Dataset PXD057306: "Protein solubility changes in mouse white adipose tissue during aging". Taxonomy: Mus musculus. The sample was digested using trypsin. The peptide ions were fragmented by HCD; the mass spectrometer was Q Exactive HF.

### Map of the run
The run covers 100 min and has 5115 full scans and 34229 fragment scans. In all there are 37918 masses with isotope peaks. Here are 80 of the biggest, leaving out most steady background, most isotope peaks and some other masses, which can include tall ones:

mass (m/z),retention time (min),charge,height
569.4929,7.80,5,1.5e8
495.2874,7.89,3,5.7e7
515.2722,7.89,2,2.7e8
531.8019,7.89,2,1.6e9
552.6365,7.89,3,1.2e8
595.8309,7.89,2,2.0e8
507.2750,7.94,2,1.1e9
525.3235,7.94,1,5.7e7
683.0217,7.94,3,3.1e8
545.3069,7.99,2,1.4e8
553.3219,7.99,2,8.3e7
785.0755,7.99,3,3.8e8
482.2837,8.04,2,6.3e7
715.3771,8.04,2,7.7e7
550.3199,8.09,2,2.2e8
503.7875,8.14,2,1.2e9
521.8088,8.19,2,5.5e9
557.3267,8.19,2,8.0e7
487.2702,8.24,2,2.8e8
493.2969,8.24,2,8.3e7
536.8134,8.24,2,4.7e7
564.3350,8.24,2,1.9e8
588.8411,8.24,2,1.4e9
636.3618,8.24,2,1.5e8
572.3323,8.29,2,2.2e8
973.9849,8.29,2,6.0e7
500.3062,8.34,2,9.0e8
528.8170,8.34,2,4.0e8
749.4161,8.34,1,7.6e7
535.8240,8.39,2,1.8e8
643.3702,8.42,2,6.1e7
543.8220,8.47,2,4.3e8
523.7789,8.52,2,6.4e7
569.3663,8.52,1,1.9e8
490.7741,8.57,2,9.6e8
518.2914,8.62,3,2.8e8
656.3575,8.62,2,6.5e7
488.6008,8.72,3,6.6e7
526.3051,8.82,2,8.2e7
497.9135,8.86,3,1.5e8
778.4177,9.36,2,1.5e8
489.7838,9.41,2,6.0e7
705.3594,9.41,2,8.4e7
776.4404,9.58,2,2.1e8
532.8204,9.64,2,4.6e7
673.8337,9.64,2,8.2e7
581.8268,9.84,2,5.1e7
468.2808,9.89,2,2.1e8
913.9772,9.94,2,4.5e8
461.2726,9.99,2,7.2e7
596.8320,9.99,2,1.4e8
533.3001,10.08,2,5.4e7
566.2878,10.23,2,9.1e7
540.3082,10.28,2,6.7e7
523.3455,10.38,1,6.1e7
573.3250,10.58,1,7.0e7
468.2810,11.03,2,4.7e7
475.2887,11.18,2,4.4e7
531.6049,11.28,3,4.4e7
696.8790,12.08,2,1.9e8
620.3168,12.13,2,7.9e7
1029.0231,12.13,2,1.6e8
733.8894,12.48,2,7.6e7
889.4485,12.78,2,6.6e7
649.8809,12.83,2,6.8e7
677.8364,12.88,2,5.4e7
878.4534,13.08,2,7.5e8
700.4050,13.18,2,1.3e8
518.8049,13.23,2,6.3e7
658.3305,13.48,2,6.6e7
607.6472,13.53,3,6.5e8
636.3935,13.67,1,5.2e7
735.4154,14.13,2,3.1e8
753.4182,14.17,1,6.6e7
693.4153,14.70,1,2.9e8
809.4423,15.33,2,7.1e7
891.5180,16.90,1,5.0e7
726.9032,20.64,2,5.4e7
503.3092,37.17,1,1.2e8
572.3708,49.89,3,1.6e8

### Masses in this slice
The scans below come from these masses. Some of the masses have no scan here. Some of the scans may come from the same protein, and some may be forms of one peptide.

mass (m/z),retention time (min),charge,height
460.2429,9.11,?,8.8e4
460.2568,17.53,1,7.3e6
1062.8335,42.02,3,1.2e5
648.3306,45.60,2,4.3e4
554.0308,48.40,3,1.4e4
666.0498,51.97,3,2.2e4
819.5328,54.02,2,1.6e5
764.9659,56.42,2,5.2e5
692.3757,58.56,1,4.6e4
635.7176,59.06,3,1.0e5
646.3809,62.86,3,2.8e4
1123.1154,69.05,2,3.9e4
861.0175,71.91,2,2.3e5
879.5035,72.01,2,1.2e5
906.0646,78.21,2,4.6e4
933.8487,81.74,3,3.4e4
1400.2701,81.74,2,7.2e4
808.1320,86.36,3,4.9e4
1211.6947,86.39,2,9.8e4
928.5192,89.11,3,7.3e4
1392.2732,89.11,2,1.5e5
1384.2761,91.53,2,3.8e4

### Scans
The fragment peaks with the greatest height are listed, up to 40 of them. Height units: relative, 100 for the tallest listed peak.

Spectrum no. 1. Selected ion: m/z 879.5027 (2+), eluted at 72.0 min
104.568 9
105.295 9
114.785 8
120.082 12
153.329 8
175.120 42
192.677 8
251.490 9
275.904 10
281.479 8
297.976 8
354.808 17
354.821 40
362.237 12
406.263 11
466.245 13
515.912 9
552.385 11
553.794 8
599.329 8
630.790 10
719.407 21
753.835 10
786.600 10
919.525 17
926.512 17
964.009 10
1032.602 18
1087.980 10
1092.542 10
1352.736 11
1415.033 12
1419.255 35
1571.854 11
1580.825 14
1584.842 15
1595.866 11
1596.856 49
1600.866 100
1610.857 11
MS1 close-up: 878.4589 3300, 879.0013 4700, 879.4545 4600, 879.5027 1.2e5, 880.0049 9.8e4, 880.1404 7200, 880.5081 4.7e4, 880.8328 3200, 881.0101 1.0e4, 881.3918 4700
Leading candidate: (+304.21)-TAQNLSIFLGSFR
Estimated confidence: 0.99
Peak labels:
120.08	F immonium
175.12	y1
406.26	b1
466.25	y4
719.41	b4
919.53	b6
926.51	y8
1032.60	b7
1352.74	y12

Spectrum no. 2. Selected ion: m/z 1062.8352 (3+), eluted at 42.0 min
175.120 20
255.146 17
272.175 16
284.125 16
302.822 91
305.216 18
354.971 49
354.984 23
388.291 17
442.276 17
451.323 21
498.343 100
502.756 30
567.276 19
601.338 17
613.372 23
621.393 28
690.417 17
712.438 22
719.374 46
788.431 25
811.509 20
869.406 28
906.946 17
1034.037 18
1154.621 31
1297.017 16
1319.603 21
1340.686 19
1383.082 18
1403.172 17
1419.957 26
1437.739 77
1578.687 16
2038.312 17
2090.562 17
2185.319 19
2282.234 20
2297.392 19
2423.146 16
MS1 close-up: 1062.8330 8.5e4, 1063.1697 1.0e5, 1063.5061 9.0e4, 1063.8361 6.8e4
Leading candidate: (+304.21)-HSTSATDEGEDGEEPGEGGNDVVDLLPR
Estimated confidence: 0.99
Peak labels:
175.12	y1
255.15	y2-NH3
272.18	y2
284.13	int. EPG
305.22	tag ion
442.28	b1
498.34	y4
502.76	b7++
567.28	b8++
613.37	y5
712.44	y6
719.37	y14++
788.43	b5
811.51	y7
1154.62	y11
1319.60	b10
1340.69	y13
1437.74	y14

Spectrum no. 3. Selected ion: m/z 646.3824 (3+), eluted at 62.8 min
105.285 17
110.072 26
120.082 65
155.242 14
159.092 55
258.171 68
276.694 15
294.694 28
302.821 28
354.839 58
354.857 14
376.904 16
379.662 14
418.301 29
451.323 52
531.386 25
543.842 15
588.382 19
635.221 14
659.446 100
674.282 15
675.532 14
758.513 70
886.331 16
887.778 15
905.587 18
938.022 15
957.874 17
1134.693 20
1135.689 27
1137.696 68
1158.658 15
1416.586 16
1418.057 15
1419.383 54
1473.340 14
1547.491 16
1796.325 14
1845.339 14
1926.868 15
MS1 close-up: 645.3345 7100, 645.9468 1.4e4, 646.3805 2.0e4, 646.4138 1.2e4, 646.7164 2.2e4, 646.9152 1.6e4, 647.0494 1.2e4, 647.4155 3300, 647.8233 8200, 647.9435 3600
Leading candidate: (+304.21)-ILQVFWEEHK(+304.21)
Estimated confidence: 0.99
Peak labels:
110.07	H immonium
120.08	F immonium
159.09	W immonium
294.69	y2++
418.30	b1
451.32	y1
531.39	b2
588.38	y2
659.45	b3
758.51	b4
905.59	b5

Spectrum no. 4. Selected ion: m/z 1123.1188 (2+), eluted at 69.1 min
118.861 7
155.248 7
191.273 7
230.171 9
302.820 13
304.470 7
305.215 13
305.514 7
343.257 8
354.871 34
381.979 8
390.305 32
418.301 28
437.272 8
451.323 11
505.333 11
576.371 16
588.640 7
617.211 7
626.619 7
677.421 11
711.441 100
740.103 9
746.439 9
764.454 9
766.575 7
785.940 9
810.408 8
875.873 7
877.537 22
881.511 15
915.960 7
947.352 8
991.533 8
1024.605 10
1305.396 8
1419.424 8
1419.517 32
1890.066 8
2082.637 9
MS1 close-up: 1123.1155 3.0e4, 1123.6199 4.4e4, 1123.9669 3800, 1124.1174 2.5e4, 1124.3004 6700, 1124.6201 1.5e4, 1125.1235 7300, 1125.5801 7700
Leading candidate: (+304.21)-ISATSIFFESM(+15.99)PYK(+304.21)
Estimated confidence: 0.99
Peak labels:
305.22	tag ion
390.31	a1
418.30	b1
451.32	y1
505.33	b2
576.37	b3
677.42	b4
711.44	y3
746.44	b5-H2O
764.45	b5
877.54	b6
881.51	y5-CH4SO
1024.61	b7

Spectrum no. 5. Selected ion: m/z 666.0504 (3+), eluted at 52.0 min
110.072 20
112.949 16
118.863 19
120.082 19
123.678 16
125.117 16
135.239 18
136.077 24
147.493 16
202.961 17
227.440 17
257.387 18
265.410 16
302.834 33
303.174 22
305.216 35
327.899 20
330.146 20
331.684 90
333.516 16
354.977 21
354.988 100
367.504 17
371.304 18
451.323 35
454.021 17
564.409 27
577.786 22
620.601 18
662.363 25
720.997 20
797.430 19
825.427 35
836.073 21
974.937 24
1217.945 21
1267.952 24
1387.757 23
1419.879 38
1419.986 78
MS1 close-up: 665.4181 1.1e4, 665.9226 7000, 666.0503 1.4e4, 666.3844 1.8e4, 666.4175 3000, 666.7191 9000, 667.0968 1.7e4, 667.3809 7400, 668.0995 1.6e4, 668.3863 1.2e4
Leading candidate: (+304.21)-YHGYPYSFLIK(+304.21)
Estimated confidence: 0.95
Peak labels:
110.07	H immonium
120.08	F immonium
136.08	Y immonium
303.17	b2++
305.22	tag ion
331.68	b3++
451.32	y1
564.41	y2
577.79	b7-H2O++
662.36	b3
797.43	a4
825.43	b4

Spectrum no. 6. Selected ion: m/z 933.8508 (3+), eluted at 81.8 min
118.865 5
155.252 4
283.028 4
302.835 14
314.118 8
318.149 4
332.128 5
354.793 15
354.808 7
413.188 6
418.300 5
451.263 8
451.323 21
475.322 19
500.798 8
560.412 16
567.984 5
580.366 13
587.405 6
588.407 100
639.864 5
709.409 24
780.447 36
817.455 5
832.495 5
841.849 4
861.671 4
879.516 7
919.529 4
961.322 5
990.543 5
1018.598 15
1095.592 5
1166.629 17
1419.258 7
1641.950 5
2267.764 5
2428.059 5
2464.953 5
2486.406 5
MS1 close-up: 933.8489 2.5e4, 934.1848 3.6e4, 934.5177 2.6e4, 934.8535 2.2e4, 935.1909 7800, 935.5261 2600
Leading candidate: (+304.21)-LGIPM(+15.99)SVLM(+15.99)GANIASEVAEEK(+304.21)
Estimated confidence: 0.99
Peak labels:
314.12	int. PM(+15.99)S-H2O
318.15	int. LM(+15.99)G
332.13	int. PM(+15.99)S
418.30	b1
451.32	y1
475.32	b2
560.41	a3
580.37	y2
588.41	b3
709.41	y3
780.45	y4
832.50	b5
879.52	y5
919.53	b6
990.54	y6-H2O
1018.60	b7
1095.59	y7
1166.63	y8

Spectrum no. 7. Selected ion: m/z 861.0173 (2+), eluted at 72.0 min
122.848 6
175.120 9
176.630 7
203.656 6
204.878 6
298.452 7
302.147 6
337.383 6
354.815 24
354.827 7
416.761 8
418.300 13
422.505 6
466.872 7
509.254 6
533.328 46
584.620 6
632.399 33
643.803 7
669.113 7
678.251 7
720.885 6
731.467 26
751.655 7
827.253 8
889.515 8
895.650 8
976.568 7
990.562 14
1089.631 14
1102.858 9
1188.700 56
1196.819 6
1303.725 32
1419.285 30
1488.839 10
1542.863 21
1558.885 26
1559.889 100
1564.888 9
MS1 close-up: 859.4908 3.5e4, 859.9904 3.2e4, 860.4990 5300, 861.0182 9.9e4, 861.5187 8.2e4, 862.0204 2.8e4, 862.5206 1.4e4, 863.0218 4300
Leading candidate: (+304.21)-LDVVTGSLTVLSGR
Estimated confidence: 0.99
Peak labels:
175.12	y1
302.15	y3-NH3
418.30	b1
533.33	b2
632.40	b3
731.47	b4
976.57	b7
990.56	y10
1188.70	y12
1303.73	y13

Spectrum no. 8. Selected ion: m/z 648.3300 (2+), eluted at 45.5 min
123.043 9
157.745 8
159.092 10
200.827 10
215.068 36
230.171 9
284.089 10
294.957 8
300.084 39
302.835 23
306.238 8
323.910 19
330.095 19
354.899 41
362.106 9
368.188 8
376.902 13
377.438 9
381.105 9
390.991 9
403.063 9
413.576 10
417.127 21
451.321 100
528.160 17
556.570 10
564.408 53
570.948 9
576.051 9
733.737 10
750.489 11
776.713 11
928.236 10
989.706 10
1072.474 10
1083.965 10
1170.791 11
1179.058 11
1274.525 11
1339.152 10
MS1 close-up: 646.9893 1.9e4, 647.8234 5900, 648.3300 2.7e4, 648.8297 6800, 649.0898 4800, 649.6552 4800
Leading candidate: (+42.01)-GDDSEWLK(+304.21)
Estimated confidence: 0.99
Peak labels:
159.09	W immonium
215.07	b2
330.10	b3
417.13	b4
451.32	y1
528.16	b5-H2O
564.41	y2
750.49	y3

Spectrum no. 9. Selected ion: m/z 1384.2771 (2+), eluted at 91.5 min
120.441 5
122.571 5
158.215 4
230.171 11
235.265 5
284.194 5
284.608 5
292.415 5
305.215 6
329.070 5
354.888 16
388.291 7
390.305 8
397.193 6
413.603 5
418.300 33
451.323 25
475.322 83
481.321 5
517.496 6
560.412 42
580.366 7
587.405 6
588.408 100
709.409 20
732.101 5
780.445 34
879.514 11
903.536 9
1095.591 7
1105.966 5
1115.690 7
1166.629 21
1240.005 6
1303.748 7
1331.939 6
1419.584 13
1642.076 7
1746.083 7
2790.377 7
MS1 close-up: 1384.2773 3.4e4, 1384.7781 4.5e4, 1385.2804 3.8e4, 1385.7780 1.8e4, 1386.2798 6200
Against scan 6, the neutral mass is about 31.99 Da lighter. The peaks in common include scan 6's b3, y1, y2, y3, y4, y5, y7 and y8.
Leading candidate: (+304.21)-LGIPMSVLMGANIASEVAEEK(+304.21)
Estimated confidence: 0.99
Peak labels:
305.22	tag ion
390.31	a1
418.30	b1
451.32	y1
475.32	b2
560.41	a3
580.37	y2
588.41	b3
709.41	y3
780.45	y4
879.51	y5
903.54	b6
1095.59	y7
1115.69	b8
1166.63	y8
1303.75	b10

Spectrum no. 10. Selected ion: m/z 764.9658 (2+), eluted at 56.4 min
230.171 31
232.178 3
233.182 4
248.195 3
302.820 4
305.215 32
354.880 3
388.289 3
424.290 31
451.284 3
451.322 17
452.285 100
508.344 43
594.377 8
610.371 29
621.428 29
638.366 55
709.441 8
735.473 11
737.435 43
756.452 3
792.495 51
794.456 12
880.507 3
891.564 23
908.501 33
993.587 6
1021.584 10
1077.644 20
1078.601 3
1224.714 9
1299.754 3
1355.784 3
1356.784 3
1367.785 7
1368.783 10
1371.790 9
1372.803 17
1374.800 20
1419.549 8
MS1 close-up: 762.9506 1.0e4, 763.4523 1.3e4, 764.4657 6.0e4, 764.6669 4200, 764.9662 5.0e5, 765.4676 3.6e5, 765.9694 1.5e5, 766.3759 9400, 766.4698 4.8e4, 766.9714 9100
Leading candidate: (+304.21)-FWVGNLGK(+304.21)
Estimated confidence: 0.99
Peak labels:
305.22	tag ion
424.29	a1
451.32	y1
452.29	b1
508.34	y2
610.37	a2
621.43	y3
638.37	b2
709.44	a3
735.47	y4
737.44	b3
756.45	p-NH3++
792.50	y5
794.46	b4
880.51	a5
891.56	y6
908.50	b5
993.59	a6
1021.58	b6
1077.64	y7
1078.60	b7

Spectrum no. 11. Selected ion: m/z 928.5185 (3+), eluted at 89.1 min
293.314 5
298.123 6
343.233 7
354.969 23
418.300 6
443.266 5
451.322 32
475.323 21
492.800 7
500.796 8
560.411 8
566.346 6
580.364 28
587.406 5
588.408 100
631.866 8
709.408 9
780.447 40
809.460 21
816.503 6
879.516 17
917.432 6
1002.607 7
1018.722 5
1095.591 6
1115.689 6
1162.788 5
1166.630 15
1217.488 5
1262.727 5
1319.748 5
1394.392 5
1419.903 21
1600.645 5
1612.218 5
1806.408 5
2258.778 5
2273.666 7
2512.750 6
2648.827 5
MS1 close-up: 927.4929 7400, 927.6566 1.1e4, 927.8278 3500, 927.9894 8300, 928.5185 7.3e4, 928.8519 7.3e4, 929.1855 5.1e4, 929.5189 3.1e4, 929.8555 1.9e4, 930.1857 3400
Compared with scan 6, this peptide measures about 16.00 Da lighter. Shared peaks include that scan's b3, y1, y2, y3, y4, y5, y7 and y8. Shifted by that mass: that scan's b5 to 816.50, b7 to 1002.61.
Leading candidate: (+304.21)-LGIPMSVLM(+15.99)GANIASEVAEEK(+304.21)
Estimated confidence: 0.99
Peak labels:
418.30	b1
451.32	y1
475.32	b2
560.41	a3
580.36	y2
588.41	b3
709.41	y3
780.45	y4
816.50	b5
879.52	y5
1002.61	b7
1095.59	y7
1115.69	b8
1166.63	y8
1262.73	b9
1319.75	b10

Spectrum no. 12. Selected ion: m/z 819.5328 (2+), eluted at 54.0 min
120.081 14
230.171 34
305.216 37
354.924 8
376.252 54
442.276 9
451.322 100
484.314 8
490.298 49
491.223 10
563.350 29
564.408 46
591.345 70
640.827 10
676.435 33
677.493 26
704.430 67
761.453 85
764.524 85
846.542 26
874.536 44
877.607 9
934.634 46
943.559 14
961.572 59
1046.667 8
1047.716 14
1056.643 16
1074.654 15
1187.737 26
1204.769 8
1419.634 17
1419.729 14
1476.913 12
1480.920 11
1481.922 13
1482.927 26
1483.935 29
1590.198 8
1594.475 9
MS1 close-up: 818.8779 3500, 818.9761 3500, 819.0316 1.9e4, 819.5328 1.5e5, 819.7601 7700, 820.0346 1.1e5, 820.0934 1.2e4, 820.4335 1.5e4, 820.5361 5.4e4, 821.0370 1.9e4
Leading candidate: (+304.21)-ANTIGISLIK(+304.21)
Estimated confidence: 0.99
Peak labels:
305.22	tag ion
376.25	b1
451.32	y1
490.30	b2
563.35	a3
564.41	y2
591.35	b3
676.44	a4
677.49	y3
704.43	b4
761.45	b5
764.52	y4
846.54	a6
874.54	b6
877.61	y5
934.63	y6
943.56	b7-H2O
961.57	b7
1047.72	y7
1056.64	b8-H2O
1074.65	b8
1187.74	b9

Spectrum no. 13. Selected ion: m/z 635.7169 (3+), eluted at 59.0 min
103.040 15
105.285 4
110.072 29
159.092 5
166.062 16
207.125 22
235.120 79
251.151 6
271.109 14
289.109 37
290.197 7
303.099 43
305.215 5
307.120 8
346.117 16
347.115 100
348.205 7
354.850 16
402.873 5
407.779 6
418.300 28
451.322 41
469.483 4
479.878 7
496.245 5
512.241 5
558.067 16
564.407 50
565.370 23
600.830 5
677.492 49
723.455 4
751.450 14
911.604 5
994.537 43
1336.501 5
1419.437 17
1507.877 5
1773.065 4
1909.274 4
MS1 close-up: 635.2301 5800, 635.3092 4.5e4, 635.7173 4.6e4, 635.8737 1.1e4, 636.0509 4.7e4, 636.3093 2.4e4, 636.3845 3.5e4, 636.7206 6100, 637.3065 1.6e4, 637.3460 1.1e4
Leading candidate: (+304.21)-LFWAGDPHLIK(+304.21)
Estimated confidence: 0.99
Peak labels:
110.07	H immonium
159.09	W immonium
305.22	tag ion
348.21	int. PHL
407.78	y4++
418.30	b1
451.32	y1
564.41	y2
565.37	b2
677.49	y3
723.46	a3
751.45	b3
911.60	y5
994.54	b6

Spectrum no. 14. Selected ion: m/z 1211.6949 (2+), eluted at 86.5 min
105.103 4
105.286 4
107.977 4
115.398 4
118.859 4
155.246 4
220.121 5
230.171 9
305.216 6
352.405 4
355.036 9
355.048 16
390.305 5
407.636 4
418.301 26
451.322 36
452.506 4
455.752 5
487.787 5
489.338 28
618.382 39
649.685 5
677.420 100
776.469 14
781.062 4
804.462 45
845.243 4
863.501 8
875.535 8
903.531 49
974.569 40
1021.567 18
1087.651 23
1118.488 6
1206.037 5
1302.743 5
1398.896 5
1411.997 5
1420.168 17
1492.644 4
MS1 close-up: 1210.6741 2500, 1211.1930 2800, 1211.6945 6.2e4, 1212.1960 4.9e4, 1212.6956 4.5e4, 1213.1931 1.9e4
Leading candidate: (+304.21)-LAEWVAIQSVSAWPEK(+304.21)
Estimated confidence: 0.99
Peak labels:
305.22	tag ion
390.31	a1
418.30	b1
451.32	y1
489.34	b2
618.38	b3
677.42	y3
776.47	a4
804.46	b4
863.50	y4
875.54	a5
903.53	b5
974.57	b6
1021.57	y6
1087.65	b7
1302.74	b9

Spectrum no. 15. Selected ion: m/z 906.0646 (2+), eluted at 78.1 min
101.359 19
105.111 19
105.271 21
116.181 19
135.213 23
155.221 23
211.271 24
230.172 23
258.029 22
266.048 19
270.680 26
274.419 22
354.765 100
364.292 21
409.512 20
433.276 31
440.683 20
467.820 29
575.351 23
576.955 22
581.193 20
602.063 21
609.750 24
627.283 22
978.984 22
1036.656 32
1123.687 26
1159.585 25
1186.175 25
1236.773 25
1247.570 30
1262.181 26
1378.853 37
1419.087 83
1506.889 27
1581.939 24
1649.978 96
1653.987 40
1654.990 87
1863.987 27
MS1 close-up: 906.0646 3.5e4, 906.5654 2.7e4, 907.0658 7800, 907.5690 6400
Leading candidate: (+304.21)-QAALSPALLSGLLPR
Estimated confidence: 0.90
Peak labels:
433.28	b1
575.35	b3
1036.66	y10
1123.69	y11
1236.77	y12
1378.85	y14

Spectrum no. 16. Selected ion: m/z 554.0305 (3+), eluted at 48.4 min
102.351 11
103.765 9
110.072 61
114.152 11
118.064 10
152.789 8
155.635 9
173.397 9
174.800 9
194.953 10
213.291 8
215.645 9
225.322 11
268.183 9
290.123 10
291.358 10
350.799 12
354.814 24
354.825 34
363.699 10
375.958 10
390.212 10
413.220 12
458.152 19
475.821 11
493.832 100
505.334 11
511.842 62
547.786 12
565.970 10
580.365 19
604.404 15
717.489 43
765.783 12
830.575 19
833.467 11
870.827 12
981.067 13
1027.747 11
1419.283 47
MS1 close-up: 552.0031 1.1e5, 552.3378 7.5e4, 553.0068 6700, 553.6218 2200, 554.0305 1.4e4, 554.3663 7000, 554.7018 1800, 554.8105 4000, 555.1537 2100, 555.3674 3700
Leading candidate: (+304.21)-SLVLLHLEK(+304.21)
Estimated confidence: 0.98
Peak labels:
110.07	H immonium
505.33	b2
580.37	y2
604.40	b3
717.49	b4
830.58	b5

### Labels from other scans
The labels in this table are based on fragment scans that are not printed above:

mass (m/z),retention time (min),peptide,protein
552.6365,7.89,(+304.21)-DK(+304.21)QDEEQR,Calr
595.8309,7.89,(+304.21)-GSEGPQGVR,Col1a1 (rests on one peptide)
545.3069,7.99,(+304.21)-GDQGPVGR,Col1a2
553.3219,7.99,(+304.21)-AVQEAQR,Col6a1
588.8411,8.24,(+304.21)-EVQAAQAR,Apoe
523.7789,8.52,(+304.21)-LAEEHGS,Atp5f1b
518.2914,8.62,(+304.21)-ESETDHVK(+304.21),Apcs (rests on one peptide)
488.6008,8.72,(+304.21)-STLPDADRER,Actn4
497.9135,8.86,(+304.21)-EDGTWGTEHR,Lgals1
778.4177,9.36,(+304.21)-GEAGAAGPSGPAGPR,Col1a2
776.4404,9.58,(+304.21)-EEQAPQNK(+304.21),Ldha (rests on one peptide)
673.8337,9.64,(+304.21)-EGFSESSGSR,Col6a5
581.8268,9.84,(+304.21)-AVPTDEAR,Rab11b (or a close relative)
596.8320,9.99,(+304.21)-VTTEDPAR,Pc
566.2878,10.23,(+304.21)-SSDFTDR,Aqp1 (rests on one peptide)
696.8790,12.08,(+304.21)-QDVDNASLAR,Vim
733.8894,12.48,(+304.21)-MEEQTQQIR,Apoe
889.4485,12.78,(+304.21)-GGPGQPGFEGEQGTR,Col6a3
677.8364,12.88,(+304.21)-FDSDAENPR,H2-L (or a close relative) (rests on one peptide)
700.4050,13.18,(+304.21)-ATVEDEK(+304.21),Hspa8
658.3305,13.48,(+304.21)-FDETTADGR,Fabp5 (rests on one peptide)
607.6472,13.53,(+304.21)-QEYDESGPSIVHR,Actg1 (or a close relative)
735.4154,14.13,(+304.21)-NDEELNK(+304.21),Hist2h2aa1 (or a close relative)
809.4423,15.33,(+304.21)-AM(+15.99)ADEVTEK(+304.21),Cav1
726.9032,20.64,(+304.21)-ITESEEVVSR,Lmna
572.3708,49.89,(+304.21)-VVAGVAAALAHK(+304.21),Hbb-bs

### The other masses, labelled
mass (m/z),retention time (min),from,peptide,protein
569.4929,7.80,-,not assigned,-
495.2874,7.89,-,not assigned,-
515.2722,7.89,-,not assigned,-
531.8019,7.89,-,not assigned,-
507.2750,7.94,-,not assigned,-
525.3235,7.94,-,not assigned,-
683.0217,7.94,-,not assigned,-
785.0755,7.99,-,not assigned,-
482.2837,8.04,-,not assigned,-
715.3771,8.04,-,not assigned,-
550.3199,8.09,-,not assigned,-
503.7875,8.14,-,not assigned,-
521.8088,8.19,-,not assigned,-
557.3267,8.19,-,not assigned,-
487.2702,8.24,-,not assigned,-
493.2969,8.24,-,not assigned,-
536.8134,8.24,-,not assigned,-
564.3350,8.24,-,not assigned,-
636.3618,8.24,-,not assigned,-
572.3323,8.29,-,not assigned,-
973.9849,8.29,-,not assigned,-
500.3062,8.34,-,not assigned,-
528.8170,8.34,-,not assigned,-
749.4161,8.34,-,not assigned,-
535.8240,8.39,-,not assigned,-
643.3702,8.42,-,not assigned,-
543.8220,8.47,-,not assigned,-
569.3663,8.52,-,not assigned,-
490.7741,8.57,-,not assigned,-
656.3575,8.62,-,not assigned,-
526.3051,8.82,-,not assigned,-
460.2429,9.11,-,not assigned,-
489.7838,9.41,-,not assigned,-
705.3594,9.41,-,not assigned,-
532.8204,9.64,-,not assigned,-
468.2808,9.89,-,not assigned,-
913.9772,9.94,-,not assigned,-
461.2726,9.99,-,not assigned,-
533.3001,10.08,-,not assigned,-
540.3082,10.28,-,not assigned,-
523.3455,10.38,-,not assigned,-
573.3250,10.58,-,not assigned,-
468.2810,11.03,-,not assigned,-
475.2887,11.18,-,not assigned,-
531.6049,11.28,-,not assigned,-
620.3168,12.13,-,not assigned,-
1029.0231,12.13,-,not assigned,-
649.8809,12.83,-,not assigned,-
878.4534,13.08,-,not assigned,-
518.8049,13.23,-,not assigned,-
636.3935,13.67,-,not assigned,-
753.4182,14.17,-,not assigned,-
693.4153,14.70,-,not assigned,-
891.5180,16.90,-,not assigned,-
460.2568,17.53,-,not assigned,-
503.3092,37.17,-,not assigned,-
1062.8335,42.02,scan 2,(+304.21)-HSTSATDEGEDGEEPGEGGNDVVDLLPR,Ckap5
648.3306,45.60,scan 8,(+42.01)-GDDSEWLK(+304.21),Ckap5
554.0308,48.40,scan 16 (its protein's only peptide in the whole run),(+304.21)-SLVLLHLEK(+304.21),Podn (rests on one peptide)
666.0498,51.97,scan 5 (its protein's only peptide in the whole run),(+304.21)-YHGYPYSFLIK(+304.21),Tusc3 (rests on one peptide)
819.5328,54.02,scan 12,(+304.21)-ANTIGISLIK(+304.21),Gpd1
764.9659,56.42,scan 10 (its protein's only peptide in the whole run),(+304.21)-FWVGNLGK(+304.21),Acox3 (rests on one peptide)
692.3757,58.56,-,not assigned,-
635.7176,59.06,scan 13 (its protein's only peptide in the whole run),(+304.21)-LFWAGDPHLIK(+304.21),Nbas (rests on one peptide)
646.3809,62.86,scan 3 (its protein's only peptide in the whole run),(+304.21)-ILQVFWEEHK(+304.21),Cby2 (rests on one peptide)
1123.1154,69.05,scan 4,(+304.21)-ISATSIFFESM(+15.99)PYK(+304.21),Shmt2 (or a close relative)
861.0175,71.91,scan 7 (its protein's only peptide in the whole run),(+304.21)-LDVVTGSLTVLSGR,Emilin1 (rests on one peptide)
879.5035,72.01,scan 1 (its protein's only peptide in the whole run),(+304.21)-TAQNLSIFLGSFR,Diaph1 (rests on one peptide)
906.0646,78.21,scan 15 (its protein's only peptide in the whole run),(+304.21)-QAALSPALLSGLLPR,Dennd1a (rests on one peptide)
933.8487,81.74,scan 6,(+304.21)-LGIPM(+15.99)SVLM(+15.99)GANIASEVAEEK(+304.21),Gpd1
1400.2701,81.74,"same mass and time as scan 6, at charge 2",(+304.21)-LGIPM(+15.99)SVLM(+15.99)GANIASEVAEEK(+304.21),Gpd1
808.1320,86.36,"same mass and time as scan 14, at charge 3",(+304.21)-LAEWVAIQSVSAWPEK(+304.21),Cndp2
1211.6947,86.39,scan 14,(+304.21)-LAEWVAIQSVSAWPEK(+304.21),Cndp2
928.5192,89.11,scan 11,(+304.21)-LGIPMSVLM(+15.99)GANIASEVAEEK(+304.21),Gpd1
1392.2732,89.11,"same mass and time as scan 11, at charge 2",(+304.21)-LGIPMSVLM(+15.99)GANIASEVAEEK(+304.21),Gpd1
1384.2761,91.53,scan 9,(+304.21)-LGIPMSVLMGANIASEVAEEK(+304.21),Gpd1

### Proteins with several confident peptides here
- Scans 2 and 8: 2 peptides of Cytoskeleton-associated protein 5 (Ckap5, A2AGT5). These scans cover residues 2-9 and 827-854 of its 2032 residues.
- Scans 6, 9, 11 and 12: 2 peptides of Glycerol-3-phosphate dehydrogenase [NAD(+)], cytoplasmic (Gpd1, P13707). These scans cover residues 111-120 and 140-160 of its 349 residues.